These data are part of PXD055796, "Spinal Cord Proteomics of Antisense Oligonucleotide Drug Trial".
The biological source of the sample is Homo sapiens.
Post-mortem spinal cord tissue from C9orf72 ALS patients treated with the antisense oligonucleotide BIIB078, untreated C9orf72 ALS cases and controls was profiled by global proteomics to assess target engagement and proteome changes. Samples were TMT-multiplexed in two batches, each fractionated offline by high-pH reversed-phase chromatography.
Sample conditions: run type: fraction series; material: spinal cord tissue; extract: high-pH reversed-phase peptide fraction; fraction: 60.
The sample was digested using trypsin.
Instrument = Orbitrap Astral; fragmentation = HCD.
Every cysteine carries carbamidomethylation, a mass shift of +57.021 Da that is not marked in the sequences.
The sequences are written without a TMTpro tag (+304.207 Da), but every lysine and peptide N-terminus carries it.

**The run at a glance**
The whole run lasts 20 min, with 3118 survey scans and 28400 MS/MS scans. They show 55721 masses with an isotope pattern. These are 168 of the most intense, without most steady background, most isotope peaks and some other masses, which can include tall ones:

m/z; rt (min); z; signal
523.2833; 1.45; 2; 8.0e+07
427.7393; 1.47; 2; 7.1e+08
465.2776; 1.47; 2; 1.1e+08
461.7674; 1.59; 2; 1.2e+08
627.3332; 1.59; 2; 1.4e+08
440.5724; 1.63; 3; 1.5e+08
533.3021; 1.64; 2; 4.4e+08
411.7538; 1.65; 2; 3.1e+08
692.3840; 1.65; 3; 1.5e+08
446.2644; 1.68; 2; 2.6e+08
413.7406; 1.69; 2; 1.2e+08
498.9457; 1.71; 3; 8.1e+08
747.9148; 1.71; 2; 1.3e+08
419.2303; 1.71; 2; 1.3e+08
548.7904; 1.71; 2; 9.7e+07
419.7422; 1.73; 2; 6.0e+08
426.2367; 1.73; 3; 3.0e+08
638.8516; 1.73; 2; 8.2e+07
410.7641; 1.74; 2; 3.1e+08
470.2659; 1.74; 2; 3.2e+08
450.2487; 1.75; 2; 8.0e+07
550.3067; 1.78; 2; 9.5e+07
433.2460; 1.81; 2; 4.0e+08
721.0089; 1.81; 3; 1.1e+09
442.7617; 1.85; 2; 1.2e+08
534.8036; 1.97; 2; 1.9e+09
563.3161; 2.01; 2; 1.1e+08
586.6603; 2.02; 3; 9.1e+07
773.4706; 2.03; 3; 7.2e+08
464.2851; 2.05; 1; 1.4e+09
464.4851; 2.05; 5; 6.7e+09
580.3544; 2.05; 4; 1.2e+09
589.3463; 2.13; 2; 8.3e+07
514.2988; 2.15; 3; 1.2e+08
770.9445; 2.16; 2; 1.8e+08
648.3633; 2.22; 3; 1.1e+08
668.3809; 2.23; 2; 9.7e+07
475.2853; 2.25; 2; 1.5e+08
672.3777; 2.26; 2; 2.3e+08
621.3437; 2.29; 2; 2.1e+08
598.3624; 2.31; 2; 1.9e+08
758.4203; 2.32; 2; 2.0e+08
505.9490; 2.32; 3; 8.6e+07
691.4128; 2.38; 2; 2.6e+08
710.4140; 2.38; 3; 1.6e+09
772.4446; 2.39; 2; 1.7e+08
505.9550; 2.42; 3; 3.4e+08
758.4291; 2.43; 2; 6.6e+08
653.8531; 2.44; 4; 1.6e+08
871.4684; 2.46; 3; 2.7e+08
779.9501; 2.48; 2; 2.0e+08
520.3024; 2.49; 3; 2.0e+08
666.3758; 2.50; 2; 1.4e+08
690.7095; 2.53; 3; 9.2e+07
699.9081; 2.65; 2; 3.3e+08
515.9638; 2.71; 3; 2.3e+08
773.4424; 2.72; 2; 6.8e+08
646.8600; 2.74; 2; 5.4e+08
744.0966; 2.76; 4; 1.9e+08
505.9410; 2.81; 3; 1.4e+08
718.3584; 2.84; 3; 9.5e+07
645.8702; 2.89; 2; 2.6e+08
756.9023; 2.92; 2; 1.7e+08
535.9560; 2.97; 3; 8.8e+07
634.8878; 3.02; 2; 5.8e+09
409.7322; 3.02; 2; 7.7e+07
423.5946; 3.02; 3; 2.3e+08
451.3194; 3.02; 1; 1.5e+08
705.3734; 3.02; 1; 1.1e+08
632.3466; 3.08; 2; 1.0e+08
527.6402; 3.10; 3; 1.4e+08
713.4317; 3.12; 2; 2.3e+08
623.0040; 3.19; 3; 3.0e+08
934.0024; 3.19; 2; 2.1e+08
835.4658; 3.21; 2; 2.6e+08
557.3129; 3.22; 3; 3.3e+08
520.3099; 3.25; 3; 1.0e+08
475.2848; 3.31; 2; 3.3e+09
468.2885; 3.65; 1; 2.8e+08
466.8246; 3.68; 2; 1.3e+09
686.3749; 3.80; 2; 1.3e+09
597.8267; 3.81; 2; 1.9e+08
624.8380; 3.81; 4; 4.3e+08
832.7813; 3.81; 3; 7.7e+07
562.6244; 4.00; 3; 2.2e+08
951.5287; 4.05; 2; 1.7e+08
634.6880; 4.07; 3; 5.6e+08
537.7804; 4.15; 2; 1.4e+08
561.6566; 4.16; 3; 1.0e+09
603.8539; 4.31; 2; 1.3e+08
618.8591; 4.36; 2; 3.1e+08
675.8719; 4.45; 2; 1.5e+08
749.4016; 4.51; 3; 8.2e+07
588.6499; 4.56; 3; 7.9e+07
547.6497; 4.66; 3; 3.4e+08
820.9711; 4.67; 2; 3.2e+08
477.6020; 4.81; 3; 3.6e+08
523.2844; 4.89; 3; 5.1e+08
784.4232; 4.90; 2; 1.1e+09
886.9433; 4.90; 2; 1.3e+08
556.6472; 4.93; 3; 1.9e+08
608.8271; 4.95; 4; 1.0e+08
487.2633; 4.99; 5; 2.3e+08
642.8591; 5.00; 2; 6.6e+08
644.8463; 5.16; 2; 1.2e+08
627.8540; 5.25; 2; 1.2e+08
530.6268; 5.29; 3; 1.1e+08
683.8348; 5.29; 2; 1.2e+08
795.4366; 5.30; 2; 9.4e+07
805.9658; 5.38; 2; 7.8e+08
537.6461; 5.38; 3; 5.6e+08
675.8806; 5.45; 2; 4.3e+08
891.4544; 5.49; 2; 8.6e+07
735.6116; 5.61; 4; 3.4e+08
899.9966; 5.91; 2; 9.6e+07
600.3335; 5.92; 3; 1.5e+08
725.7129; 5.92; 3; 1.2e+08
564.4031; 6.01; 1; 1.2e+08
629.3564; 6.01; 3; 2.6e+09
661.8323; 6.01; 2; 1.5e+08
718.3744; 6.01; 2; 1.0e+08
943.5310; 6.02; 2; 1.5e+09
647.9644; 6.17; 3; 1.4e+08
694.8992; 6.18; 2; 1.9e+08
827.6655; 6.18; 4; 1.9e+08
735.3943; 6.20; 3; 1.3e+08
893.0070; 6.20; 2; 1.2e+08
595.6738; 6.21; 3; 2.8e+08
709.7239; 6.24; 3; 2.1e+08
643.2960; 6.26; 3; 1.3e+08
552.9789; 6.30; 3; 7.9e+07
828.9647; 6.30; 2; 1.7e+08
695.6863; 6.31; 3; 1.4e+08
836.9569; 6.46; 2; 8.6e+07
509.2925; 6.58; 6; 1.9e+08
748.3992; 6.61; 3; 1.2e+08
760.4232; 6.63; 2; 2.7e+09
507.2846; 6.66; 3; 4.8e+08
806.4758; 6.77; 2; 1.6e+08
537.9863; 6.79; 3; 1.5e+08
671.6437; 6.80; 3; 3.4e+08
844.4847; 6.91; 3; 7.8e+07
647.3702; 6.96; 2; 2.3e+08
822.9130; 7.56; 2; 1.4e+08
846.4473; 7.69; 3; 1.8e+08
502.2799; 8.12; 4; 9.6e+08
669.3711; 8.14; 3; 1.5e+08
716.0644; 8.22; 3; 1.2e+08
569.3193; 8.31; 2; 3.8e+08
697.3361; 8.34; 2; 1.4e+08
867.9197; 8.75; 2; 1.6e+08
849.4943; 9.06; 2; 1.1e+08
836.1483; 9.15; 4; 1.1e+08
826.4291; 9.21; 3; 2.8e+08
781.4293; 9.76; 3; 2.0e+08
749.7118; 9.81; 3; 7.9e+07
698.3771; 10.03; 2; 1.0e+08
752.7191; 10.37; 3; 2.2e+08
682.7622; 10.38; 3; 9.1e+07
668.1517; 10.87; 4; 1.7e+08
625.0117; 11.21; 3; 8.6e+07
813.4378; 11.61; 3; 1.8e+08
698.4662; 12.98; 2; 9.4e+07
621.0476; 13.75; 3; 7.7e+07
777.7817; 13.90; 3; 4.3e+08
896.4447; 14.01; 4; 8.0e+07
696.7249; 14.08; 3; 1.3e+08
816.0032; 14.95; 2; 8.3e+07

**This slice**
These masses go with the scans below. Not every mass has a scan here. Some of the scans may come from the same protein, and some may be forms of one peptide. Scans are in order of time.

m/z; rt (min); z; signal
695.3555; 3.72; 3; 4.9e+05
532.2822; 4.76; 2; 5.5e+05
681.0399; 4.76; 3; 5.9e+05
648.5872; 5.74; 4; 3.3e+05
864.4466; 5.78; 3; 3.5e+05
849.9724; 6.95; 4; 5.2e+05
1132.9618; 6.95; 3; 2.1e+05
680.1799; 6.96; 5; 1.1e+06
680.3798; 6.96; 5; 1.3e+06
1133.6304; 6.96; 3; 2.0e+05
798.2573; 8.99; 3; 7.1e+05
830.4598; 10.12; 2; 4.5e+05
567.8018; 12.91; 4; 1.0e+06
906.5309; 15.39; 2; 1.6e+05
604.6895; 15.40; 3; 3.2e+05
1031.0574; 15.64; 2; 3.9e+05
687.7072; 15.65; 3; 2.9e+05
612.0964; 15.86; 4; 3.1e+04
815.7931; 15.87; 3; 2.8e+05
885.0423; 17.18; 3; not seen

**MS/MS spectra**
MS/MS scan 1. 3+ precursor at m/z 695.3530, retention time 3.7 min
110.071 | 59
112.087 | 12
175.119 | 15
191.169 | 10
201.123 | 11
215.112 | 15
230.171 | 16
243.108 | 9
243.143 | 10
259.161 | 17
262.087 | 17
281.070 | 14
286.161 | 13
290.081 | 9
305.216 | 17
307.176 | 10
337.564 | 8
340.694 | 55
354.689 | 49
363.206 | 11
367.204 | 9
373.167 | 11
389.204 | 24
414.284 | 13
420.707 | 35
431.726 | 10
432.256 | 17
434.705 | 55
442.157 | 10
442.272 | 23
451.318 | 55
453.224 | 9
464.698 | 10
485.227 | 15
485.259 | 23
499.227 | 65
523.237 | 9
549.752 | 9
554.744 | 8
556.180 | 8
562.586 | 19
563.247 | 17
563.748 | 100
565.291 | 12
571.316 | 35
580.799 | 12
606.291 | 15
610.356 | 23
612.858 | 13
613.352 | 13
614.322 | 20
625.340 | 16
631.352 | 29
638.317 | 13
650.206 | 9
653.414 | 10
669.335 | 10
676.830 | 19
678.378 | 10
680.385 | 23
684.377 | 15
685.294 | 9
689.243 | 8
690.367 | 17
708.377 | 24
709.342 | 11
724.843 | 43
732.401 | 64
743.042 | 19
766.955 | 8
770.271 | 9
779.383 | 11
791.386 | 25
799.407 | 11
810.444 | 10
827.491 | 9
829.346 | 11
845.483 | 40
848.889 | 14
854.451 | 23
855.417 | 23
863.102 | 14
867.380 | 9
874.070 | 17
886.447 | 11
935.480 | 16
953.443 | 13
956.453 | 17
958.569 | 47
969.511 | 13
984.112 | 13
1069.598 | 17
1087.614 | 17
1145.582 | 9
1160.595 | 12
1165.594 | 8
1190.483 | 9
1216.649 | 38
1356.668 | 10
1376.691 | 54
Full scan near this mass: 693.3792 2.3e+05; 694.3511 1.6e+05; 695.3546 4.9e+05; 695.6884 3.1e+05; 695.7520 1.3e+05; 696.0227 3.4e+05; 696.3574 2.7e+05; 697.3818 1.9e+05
Proposed peptides:
- HEHCEELLTQALSGR, 99%
Protein: Arf-GAP with SH3 domain, ANK repeat and PH domain-containing protein 2 (ASAP2, O43150)
Annotation: 110.07 (H immonium), 112.09 (R-NH3 immonium), 175.12 (y1), 201.12 (int(LS)), 215.11 (y2-NH3), 243.14 (y5-H2O++), 262.09 (int(CE-CO)), 286.16 (b2++), 290.08 (int(CE)), 305.22 (tag ion), 307.18 (y6-H2O++), 354.69 (b3++), 414.28 (a1), 432.26 (y4), 434.71 (b4++), 442.27 (b1), 485.26 (int(EELL)), 499.23 (b5++), 554.74 (b6-H2O++), 556.18 (int(EHCE)), 563.75 (b6++), 571.32 (b2), 614.32 (y6-NH3), 631.35 (y6), 676.83 (b8++), 680.39 (a3), 690.37 (b3-H2O), 708.38 (b3), 732.40 (y7), 791.39 (b10++), 845.48 (y8), 958.57 (y9), 1069.60 (y10-H2O), 1087.61 (y10), 1216.65 (y11), 1376.69 (y12)

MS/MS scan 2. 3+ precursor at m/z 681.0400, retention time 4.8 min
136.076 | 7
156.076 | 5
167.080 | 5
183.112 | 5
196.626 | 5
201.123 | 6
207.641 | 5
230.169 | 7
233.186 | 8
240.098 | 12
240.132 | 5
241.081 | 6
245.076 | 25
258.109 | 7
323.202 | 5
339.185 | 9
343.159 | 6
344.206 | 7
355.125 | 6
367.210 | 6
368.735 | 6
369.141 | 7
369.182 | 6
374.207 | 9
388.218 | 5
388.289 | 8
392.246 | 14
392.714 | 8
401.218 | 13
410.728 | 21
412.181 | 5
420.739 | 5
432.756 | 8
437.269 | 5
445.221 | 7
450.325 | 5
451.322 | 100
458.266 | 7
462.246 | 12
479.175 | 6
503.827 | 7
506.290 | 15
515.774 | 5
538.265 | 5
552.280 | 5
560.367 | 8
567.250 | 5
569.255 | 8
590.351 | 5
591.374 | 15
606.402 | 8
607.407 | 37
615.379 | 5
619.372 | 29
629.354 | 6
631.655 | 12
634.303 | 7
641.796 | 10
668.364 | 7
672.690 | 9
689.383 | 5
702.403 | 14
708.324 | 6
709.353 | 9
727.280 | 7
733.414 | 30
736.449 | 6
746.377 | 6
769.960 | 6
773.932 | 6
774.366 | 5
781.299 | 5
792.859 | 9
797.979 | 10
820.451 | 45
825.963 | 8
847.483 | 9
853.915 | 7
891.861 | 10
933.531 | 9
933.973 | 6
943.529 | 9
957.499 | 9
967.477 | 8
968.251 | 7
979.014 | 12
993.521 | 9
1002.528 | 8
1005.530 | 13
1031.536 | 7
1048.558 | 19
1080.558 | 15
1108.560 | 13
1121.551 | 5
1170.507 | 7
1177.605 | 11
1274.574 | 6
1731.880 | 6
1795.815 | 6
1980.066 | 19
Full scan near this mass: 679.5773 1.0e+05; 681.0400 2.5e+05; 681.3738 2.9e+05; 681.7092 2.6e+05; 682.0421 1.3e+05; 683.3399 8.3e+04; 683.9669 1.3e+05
Proposed peptides:
- SNLNSLDEQEGVK, 99%
Protein: Gamma-glutamylcyclotransferase (GGCT, O75223)
Annotation: 368.74 (y4++), 392.25 (b1), 432.76 (y5++), 451.32 (y1), 506.29 (b2), 591.37 (a3), 607.41 (y3), 619.37 (b3), 733.41 (b4), 736.45 (y4), 820.45 (b5), 847.48 (y5-NH3), 933.53 (b6), 1031.54 (b7-NH3), 1048.56 (b7), 1108.56 (y7), 1177.61 (b8)

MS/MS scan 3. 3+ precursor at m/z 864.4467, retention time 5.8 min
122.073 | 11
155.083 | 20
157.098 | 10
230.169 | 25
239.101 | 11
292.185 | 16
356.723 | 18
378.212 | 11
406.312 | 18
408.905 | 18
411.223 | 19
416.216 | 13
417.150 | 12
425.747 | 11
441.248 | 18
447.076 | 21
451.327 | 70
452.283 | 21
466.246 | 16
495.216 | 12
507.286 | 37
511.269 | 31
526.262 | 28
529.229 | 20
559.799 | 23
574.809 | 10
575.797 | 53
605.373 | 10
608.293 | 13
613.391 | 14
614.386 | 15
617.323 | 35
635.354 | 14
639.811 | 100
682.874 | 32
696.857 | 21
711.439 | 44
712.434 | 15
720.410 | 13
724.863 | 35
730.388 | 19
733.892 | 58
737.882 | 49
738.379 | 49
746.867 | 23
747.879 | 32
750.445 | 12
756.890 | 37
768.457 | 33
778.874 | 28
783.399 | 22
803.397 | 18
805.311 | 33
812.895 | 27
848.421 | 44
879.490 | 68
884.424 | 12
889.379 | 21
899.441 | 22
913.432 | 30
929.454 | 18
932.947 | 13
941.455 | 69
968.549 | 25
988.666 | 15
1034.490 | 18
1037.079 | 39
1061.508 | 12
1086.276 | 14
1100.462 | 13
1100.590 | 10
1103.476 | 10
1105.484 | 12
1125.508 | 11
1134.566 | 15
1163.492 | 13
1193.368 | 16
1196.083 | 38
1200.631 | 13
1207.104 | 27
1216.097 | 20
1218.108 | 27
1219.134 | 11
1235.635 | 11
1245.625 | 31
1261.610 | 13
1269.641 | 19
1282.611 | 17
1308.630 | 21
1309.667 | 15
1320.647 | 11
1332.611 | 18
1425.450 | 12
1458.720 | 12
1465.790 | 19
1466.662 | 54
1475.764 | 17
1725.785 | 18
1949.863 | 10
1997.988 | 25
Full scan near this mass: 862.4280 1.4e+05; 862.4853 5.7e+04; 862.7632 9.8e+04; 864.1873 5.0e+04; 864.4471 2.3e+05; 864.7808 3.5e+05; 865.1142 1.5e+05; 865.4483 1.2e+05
Proposed peptides:
- SGRDENSVELTMAEGPYK, 99%
Protein: Neutral alpha-glucosidase AB (GANAB, Q14697)
Annotation: 416.22 (b5-H2O++), 451.33 (y1), 605.37 (b3), 614.39 (y2), 639.81 (b9++), 711.44 (y3), 720.41 (b4), 737.88 (b11-H2O++), 738.38 (b11-NH3++), 746.87 (b11++), 750.45 (y4-H2O), 768.46 (y4), 803.40 (b12-H2O++), 879.49 (y5-H2O), 968.55 (y6), 1200.63 (y8), 1261.61 (b9-NH3)

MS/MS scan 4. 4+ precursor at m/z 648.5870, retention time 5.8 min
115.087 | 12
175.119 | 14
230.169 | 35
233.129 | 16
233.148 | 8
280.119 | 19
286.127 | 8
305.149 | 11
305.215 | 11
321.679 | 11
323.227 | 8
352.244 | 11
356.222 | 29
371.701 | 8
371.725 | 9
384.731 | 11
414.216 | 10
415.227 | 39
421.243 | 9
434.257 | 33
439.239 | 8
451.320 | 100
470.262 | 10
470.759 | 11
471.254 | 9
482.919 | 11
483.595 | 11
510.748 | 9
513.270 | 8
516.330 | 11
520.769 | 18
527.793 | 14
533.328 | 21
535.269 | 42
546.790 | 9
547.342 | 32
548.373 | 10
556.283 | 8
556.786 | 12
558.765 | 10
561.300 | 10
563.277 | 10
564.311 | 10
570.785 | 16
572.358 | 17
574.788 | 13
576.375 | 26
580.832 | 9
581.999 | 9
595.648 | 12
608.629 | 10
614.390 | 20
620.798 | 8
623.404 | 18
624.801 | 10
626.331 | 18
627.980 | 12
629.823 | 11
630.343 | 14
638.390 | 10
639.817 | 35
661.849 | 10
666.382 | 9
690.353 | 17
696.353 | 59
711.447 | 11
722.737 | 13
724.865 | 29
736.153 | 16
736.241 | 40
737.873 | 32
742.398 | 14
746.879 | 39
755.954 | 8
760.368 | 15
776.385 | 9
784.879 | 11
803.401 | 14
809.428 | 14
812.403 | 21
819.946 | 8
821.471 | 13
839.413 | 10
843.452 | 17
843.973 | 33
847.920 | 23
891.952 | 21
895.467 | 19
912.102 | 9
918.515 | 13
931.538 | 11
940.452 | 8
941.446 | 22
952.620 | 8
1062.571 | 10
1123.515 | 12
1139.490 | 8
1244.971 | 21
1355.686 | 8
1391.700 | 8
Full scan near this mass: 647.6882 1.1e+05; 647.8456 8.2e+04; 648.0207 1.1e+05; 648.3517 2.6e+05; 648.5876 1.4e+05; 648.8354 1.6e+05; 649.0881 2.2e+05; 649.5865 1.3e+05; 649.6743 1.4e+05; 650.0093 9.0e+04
The same neutral mass as scan 3, in a different charge state and at about the same time. Recurring here: scan 3's b9++, b11++, y1, y2 and y3.
Proposed peptides:
- SGRDENSVELTMAEGPYK, 99%
Protein: Neutral alpha-glucosidase AB (GANAB, Q14697)
Annotation: 305.22 (tag ion), 356.22 (y3++), 384.73 (y4++), 451.32 (y1), 614.39 (y2), 639.82 (b9++), 696.35 (b10++), 711.45 (y3), 737.87 (b11-H2O++), 746.88 (b11++), 803.40 (b12-H2O++), 812.40 (b12++), 839.41 (b13-NH3++), 847.92 (b13++), 1391.70 (b10)

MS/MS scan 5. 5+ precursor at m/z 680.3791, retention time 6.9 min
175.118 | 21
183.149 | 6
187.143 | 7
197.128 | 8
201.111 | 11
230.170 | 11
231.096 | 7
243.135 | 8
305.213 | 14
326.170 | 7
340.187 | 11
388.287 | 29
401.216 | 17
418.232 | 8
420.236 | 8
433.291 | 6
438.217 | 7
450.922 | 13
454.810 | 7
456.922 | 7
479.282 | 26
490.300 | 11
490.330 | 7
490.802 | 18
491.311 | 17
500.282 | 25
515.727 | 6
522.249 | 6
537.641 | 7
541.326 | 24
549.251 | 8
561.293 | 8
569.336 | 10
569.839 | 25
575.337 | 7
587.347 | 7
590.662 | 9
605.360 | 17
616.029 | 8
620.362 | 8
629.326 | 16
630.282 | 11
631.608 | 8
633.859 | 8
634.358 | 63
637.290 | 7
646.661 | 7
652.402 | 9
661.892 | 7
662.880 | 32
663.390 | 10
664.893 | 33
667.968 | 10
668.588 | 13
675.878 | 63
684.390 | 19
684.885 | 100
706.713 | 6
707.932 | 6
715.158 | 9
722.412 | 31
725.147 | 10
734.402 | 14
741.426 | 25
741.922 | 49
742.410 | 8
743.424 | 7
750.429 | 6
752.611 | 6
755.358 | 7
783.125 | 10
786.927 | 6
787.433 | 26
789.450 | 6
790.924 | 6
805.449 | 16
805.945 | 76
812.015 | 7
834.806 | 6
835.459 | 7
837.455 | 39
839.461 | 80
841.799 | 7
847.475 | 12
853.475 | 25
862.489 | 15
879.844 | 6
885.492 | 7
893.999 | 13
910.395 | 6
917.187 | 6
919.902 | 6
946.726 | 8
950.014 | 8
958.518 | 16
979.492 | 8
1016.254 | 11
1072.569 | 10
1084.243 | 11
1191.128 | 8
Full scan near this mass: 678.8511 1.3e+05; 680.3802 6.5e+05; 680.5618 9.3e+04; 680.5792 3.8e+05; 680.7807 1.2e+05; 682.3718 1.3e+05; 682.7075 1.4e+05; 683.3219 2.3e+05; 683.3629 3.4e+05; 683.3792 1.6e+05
Proposed peptides:
- KQDTGETIELTEDGKPLEVPER isolated at M+1, 99%
Protein: Vesicular glutamate transporter 2 (SLC17A6, Q9P2U8)
Annotation: 175.12 (y1), 197.13 (int(VP)), 201.11 (y3++), 231.10 (int(ET)), 243.14 (int(IE)), 305.21 (tag ion), 326.17 (int(EVP)), 340.19 (int(PLE)), 401.22 (y3), 420.24 (y7++), 433.29 (b2++), 490.33 (int(GK)), 490.80 (b3++), 500.28 (y4), 541.33 (b4++), 569.84 (b5++), 605.36 (int(DGK)), 629.33 (y5), 634.36 (b6++), 664.89 (y9++), 675.88 (b7-H2O++), 684.89 (b7++), 722.41 (y10++), 734.40 (int(EDGK)), 741.43 (b8++), 741.92 (b8++ isotope), 742.41 (y6), 786.93 (y11++), 787.43 (y11++ isotope), 805.95 (b9++), 837.46 (y12++), 839.46 (y7), 853.48 (b15+++), 862.49 (b10++), 885.49 (y13-NH3++), 894.00 (y13++), 950.01 (y14-NH3++), 958.52 (y14++)

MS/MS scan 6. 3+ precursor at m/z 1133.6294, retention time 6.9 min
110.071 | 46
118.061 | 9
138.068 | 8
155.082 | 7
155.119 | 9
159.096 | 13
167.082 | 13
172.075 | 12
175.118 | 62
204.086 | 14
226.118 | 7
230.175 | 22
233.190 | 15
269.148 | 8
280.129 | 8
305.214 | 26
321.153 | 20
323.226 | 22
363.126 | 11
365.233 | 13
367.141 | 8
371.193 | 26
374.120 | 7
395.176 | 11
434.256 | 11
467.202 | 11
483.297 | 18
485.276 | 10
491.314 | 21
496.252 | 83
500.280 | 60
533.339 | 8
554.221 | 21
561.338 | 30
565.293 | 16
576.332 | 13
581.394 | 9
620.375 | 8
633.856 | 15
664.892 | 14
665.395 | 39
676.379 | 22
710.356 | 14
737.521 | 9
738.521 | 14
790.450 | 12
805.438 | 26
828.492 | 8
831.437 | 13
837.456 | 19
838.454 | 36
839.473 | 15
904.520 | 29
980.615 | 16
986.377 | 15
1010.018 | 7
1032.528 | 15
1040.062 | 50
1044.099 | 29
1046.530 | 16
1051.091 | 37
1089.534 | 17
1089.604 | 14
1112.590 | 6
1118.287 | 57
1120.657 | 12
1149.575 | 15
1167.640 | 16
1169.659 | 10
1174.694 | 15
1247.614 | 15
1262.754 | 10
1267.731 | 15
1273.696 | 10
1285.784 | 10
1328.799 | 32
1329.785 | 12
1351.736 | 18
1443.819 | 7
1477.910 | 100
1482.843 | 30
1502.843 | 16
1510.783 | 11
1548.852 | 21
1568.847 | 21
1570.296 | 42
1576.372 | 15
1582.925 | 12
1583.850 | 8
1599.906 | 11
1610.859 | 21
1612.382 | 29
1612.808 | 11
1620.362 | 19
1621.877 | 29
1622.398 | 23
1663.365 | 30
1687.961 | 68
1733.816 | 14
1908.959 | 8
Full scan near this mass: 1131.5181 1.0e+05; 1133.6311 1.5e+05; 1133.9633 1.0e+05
Proposed peptides:
- KQDTGETIELTEDGKPLEVPER isolated at M+2, 85%
- something unlisted, 15%
Protein: Vesicular glutamate transporter 2 (SLC17A6, Q9P2U8)
Annotation: 175.12 (y1), 305.21 (tag ion), 500.28 (y4), 664.89 (y9++), 665.40 (y9++ isotope), 676.38 (b7-NH3++), 737.52 (b1), 738.52 (b1 isotope), 837.46 (y12++), 839.47 (y7), 980.62 (b3), 1120.66 (b5-H2O), 1267.73 (b6), 1328.80 (y9), 1351.74 (b7-NH3), 1443.82 (y10), 1610.86 (b9)

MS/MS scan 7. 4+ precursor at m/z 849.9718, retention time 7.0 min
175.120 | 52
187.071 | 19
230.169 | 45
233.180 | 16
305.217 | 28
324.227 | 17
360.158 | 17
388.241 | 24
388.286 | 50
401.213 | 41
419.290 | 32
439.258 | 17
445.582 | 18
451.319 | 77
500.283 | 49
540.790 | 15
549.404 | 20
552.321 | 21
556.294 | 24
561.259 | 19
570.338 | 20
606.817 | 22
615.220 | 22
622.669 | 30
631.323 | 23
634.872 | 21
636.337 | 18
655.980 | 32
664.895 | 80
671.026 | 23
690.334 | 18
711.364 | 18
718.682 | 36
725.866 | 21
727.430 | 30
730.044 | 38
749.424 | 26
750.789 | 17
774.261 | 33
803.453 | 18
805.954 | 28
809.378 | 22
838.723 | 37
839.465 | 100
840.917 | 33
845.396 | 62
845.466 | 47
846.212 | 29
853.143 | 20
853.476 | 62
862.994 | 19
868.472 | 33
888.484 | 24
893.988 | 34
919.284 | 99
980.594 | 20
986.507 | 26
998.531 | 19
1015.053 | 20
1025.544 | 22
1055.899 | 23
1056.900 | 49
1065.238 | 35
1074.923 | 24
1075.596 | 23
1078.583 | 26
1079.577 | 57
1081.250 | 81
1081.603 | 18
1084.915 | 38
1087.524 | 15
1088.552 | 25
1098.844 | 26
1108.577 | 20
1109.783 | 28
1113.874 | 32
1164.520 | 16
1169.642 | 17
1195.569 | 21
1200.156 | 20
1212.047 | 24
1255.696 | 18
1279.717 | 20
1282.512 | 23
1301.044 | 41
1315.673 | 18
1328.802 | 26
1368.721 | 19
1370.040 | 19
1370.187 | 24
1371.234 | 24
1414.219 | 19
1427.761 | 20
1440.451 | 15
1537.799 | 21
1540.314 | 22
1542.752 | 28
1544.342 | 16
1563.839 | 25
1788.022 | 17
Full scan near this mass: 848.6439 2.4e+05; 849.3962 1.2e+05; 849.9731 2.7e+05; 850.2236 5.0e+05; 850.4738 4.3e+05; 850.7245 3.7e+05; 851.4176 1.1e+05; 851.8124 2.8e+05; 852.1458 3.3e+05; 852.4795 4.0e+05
Proposed peptides:
- KQDTGETIELTEDGKPLEVPER, 90%
Protein: Vesicular glutamate transporter 2 (SLC17A6, Q9P2U8)
Annotation: 175.12 (y1), 305.22 (tag ion), 401.21 (y3), 439.26 (int(PLEV)), 500.28 (y4), 664.90 (y9++), 805.95 (b9++), 839.47 (y7), 845.47 (parent-H2O++++), 853.48 (b15+++), 893.99 (y13++), 980.59 (b3), 1015.05 (y15++), 1074.92 (b21+++), 1200.16 (y19-H2O++), 1279.72 (b15++), 1328.80 (y9)

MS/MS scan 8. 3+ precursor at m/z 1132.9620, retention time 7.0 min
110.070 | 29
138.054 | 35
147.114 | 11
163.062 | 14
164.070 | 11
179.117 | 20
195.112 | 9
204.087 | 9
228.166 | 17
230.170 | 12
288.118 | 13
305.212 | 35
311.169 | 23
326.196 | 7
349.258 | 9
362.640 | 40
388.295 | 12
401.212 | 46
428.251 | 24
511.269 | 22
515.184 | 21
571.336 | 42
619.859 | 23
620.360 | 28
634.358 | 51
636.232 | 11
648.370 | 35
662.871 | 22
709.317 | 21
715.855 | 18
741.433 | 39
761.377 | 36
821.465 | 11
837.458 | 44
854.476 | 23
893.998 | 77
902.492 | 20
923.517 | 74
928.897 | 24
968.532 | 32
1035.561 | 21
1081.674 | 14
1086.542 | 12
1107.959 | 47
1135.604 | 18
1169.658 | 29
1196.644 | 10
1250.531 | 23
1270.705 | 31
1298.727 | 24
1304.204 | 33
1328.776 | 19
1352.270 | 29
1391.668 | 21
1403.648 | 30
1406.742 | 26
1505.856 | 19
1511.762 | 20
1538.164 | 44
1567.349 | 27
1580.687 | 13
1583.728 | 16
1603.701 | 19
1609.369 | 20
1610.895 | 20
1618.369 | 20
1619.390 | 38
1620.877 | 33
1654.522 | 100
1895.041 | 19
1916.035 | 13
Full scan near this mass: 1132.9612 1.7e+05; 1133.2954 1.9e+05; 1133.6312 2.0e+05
Same neutral mass as scan 7, at another charge and at about the same time. Shared peaks include scan 7's y3, y9 and y13++.
Proposed peptides:
- KQDTGETIELTEDGKPLEVPER, 90%
Protein: Vesicular glutamate transporter 2 (SLC17A6, Q9P2U8)
Annotation: 288.12 (int(TGE)), 401.21 (y3), 634.36 (b6++), 741.43 (b8++), 821.47 (y7-H2O), 837.46 (y12++), 894.00 (y13++), 968.53 (b12-H2O++), 1270.71 (b15-H2O++), 1328.78 (y9), 1610.90 (b9), 1916.04 (y14)

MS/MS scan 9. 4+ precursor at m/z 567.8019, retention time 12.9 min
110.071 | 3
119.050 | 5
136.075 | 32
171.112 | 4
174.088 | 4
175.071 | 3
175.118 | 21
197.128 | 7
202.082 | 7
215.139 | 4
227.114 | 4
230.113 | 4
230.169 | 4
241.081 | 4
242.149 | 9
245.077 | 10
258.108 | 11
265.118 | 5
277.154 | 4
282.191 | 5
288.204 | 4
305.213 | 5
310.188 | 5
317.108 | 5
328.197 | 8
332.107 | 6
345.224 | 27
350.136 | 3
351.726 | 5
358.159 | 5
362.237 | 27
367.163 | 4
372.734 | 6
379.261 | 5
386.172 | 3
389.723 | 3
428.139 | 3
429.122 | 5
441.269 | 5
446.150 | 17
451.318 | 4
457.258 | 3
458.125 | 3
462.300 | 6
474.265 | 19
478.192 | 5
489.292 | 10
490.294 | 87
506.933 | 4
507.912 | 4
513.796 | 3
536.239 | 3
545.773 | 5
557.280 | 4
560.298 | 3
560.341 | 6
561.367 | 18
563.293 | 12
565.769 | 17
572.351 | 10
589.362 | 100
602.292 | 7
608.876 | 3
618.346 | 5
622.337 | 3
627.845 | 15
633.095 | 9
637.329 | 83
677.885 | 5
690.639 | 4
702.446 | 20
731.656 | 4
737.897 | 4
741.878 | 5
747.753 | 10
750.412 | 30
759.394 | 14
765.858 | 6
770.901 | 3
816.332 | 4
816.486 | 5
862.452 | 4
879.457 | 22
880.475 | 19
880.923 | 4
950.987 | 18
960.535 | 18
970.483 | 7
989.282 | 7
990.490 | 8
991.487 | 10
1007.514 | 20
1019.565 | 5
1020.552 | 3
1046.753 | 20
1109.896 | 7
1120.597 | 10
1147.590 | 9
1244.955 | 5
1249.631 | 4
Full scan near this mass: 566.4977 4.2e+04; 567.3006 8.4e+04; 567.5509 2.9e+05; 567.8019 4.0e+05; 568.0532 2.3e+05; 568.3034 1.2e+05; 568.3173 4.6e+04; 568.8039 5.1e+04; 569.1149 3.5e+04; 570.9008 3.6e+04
Proposed peptides:
- GQVLNSDELQELYEGLR isolated at M+1, 99%
Protein: Pyridoxal kinase (PDXK, O00764)
Annotation: 136.08 (Y immonium), 171.11 (int(GL)), 174.09 (int(NS-CO)), 175.12 (y1), 202.08 (int(NS)), 230.11 (int(QE-CO)), 242.15 (int(LQ)), 245.08 (int(DE)), 258.11 (int(QE)), 277.15 (int(LY)), 288.20 (y2), 305.21 (tag ion), 317.11 (int(NSD)), 328.20 (y3-NH3), 332.11 (int(SDE)), 345.22 (y3), 350.14 (int(YEG)), 358.16 (int(DEL)), 362.24 (b1), 446.15 (int(NSDE)), 462.30 (a2), 474.27 (y4), 490.29 (b2), 561.37 (a3), 563.29 (parent-NH3++++), 589.36 (b3), 637.33 (y5), 702.45 (b4), 750.41 (y6), 816.49 (b5), 879.46 (y7), 990.49 (y8-NH3), 991.49 (y8-NH3 isotope), 1007.51 (y8), 1120.60 (y9), 1147.59 (b8), 1249.63 (y10)

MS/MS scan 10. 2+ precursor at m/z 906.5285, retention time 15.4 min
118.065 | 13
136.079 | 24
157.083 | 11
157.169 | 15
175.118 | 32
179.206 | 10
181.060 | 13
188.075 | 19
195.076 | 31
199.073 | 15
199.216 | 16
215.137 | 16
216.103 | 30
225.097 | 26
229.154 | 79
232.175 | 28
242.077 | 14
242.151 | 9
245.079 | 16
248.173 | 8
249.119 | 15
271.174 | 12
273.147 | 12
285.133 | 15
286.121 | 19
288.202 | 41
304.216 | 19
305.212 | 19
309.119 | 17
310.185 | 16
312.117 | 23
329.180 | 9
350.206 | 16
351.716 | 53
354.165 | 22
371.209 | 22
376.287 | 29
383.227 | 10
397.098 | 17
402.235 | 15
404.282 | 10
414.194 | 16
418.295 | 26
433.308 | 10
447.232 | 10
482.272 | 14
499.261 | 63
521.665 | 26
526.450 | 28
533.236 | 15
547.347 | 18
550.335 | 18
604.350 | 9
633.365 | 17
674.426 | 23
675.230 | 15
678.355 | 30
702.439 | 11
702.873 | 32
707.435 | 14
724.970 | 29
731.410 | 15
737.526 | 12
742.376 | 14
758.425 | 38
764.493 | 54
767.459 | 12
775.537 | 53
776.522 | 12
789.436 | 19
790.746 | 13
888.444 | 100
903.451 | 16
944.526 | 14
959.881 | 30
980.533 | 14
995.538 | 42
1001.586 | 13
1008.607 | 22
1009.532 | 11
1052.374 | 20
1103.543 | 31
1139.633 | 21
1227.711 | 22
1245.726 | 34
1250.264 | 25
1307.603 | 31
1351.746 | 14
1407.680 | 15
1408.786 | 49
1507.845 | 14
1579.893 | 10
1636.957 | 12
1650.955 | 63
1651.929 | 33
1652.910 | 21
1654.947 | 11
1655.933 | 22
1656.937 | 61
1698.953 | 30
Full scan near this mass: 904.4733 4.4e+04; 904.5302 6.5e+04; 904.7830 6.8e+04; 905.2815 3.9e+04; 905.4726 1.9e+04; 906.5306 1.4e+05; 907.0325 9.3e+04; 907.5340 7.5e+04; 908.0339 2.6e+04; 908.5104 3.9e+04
Proposed peptides:
- VYSLIQSLTSQIR, 90%
Protein: Inositol hexakisphosphate and diphosphoinositol-pentakisphosphate kinase 2 (PPIP5K2, O43314)
Annotation: 136.08 (Y immonium), 175.12 (y1), 271.17 (y2-NH3), 288.20 (y2), 305.21 (tag ion), 350.21 (y6-H2O++), 376.29 (a1), 404.28 (b1), 604.35 (y5), 767.46 (b4), 1008.61 (b6), 1227.71 (y11-H2O), 1245.73 (y11), 1408.79 (y12), 1507.85 (b11-NH3)

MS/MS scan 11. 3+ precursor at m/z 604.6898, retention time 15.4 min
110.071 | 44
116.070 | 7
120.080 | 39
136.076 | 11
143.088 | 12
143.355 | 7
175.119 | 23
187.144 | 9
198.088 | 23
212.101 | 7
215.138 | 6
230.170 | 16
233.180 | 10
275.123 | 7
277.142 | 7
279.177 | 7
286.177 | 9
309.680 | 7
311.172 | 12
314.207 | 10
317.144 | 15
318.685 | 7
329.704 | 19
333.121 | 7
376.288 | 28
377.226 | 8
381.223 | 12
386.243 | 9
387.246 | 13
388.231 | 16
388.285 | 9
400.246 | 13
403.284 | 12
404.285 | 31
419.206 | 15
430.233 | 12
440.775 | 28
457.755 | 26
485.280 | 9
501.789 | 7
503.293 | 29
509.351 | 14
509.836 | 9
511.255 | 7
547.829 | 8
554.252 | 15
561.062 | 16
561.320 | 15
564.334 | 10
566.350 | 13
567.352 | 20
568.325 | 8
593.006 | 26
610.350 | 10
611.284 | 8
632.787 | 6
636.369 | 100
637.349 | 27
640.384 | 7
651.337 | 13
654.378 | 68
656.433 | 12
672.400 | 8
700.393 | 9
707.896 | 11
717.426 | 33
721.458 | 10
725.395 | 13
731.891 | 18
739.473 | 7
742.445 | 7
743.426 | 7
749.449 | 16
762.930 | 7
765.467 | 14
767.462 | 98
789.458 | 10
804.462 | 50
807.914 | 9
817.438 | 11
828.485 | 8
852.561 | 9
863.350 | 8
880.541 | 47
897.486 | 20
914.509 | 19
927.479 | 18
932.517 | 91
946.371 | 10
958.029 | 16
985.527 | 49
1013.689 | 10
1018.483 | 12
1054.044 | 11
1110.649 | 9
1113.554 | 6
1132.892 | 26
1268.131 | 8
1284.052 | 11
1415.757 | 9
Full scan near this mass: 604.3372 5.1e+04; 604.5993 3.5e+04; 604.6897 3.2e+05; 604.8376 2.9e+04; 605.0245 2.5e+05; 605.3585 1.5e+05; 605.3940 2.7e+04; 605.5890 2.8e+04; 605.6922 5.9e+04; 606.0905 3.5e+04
Same neutral mass as scan 10, in a different charge state and at about the same time. The peaks in common include scan 10's b1, b4 and y1.
Proposed peptides:
- VYSLIQSLTSQIR, 99%
Protein: Inositol hexakisphosphate and diphosphoinositol-pentakisphosphate kinase 2 (PPIP5K2, O43314)
Annotation: 136.08 (Y immonium), 175.12 (y1), 187.14 (int(LT-CO)), 215.14 (int(LT)), 314.21 (int(SLI)), 317.14 (int(TSQ)), 376.29 (a1), 404.29 (b1), 430.23 (int(QSLT)), 457.76 (y8-H2O++), 485.28 (y4-H2O), 503.29 (y4), 567.35 (b2), 636.37 (b3-H2O), 654.38 (b3), 700.39 (y6-NH3), 717.43 (y6), 739.47 (a4), 749.45 (b4-H2O), 767.46 (b4), 804.46 (y7), 880.54 (b5), 914.51 (y8-H2O), 932.52 (y8)

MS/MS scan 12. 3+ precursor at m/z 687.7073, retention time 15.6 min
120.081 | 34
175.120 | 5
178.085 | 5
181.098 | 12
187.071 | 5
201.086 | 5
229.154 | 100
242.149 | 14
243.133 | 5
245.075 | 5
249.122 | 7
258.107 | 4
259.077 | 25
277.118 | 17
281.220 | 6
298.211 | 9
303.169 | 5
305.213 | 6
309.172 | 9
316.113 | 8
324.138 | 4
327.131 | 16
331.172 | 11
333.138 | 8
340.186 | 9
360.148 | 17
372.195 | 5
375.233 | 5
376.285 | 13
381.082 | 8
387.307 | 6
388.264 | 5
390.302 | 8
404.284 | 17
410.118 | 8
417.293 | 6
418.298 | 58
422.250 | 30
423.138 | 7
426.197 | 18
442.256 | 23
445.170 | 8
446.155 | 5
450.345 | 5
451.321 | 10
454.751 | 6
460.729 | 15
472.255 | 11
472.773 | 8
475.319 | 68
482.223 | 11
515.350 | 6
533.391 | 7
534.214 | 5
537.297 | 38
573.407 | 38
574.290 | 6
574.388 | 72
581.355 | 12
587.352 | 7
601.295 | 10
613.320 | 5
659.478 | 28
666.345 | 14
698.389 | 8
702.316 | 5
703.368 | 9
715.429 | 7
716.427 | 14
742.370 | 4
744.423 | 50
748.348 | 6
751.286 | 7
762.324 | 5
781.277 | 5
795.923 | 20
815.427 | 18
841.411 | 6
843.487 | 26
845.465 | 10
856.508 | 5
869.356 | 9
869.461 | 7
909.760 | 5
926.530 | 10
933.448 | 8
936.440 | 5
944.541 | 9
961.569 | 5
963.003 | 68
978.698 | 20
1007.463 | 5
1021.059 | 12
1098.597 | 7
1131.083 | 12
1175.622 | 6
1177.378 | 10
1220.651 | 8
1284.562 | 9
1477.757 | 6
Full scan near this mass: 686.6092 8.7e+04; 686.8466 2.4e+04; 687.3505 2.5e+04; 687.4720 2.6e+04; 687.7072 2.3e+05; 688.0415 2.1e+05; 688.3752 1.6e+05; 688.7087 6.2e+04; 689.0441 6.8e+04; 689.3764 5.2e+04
Proposed peptides:
- LPDNVTFEEGALIEPL, 99%
Protein: Sorbitol dehydrogenase (SORD, Q00796)
Annotation: 120.08 (F immonium), 229.15 (y2), 242.15 (int(GAL)), 258.11 (int(EGA)), 298.21 (int(ALI)), 305.21 (tag ion), 316.11 (int(EEG)), 327.13 (int(PDN)), 340.19 (y3-H2O), 390.30 (a1), 418.30 (b1), 426.20 (int(PDNV)), 515.35 (b2), 716.43 (a4), 744.42 (b4), 843.49 (b5), 926.53 (b6-H2O), 944.54 (b6), 1220.65 (b8), 1477.76 (b11)

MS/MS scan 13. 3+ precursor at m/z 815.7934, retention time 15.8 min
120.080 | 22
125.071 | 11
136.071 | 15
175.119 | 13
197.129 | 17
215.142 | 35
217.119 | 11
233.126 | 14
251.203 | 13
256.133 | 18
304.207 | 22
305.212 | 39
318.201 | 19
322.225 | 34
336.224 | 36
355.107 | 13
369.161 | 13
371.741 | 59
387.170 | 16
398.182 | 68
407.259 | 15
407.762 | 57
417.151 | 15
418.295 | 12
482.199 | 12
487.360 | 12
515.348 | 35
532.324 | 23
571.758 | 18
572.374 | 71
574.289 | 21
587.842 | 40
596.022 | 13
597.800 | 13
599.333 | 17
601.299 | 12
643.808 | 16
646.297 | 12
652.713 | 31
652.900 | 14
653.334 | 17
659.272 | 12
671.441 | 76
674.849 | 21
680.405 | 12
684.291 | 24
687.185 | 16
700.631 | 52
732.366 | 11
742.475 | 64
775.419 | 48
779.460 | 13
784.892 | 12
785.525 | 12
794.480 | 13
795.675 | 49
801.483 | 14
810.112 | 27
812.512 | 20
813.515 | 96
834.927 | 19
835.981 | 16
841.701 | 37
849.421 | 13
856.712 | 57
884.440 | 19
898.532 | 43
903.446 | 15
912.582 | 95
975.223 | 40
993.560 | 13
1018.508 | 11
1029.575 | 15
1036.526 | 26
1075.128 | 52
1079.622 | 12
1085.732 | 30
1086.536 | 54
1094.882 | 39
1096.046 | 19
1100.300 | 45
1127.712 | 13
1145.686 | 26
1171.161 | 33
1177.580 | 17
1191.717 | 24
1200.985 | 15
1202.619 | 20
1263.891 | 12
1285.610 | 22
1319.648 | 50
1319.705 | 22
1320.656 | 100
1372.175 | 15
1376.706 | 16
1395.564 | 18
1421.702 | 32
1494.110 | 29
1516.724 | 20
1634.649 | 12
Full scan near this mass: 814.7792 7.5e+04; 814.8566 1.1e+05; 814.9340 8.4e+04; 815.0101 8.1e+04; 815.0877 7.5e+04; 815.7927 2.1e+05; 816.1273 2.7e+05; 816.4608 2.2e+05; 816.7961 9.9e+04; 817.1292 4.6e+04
Proposed peptides:
- PIGVAAVITPWNFPSAMITR, 99%
Protein: Succinate-semialdehyde dehydrogenase, mitochondrial (ALDH5A1, P51649)
Annotation: 120.08 (F immonium), 175.12 (y1), 305.21 (tag ion), 387.17 (int(PSAM)), 398.18 (int(PWN)), 487.36 (a2), 515.35 (b2), 572.37 (b3), 601.30 (int(PSAMIT)), 671.44 (b4), 742.48 (b5), 775.42 (y7), 785.53 (a6), 810.11 (parent-NH3+++), 813.52 (b6), 912.58 (b7), 1018.51 (y9-H2O), 1036.53 (y9), 1319.65 (y11)

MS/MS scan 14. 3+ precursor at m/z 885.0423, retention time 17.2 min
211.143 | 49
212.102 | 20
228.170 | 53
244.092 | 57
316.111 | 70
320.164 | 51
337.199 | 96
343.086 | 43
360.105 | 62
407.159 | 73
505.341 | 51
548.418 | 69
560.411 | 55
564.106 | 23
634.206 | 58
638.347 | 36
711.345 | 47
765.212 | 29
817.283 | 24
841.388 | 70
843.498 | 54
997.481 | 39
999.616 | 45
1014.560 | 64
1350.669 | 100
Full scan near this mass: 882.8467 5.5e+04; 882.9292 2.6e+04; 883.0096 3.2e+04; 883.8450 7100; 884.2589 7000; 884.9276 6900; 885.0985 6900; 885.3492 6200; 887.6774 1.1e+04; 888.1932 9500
Proposed peptides: not identified

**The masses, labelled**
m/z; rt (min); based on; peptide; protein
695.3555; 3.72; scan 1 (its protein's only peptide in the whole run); HEHCEELLTQALSGR; ASAP2 (rests on one peptide)
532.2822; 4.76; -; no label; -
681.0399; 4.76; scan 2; SNLNSLDEQEGVK; GGCT
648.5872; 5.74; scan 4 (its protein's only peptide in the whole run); SGRDENSVELTMAEGPYK; GANAB (rests on one peptide)
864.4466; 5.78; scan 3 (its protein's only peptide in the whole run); SGRDENSVELTMAEGPYK; GANAB (rests on one peptide)
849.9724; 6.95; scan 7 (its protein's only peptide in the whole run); KQDTGETIELTEDGKPLEVPER; SLC17A6 (rests on one peptide)
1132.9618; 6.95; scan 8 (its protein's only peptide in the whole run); KQDTGETIELTEDGKPLEVPER; SLC17A6 (rests on one peptide)
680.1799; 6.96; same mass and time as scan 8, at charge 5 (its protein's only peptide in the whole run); KQDTGETIELTEDGKPLEVPER; SLC17A6 (rests on one peptide)
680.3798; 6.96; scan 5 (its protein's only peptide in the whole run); KQDTGETIELTEDGKPLEVPER isolated at M+1; SLC17A6 (rests on one peptide)
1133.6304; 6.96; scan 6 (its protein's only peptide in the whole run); KQDTGETIELTEDGKPLEVPER isolated at M+2; SLC17A6 (rests on one peptide)
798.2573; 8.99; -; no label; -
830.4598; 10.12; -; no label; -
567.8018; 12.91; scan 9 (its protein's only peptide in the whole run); GQVLNSDELQELYEGLR isolated at M+1; PDXK (rests on one peptide)
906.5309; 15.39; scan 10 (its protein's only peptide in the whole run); VYSLIQSLTSQIR; PPIP5K2 (rests on one peptide)
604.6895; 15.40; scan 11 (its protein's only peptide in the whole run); VYSLIQSLTSQIR; PPIP5K2 (rests on one peptide)
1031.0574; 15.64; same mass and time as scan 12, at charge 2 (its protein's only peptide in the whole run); LPDNVTFEEGALIEPL; SORD (rests on one peptide)
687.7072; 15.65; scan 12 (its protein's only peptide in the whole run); LPDNVTFEEGALIEPL; SORD (rests on one peptide)
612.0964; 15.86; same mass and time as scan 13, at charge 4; PIGVAAVITPWNFPSAMITR; ALDH5A1
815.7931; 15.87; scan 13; PIGVAAVITPWNFPSAMITR; ALDH5A1
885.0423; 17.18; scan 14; no label; -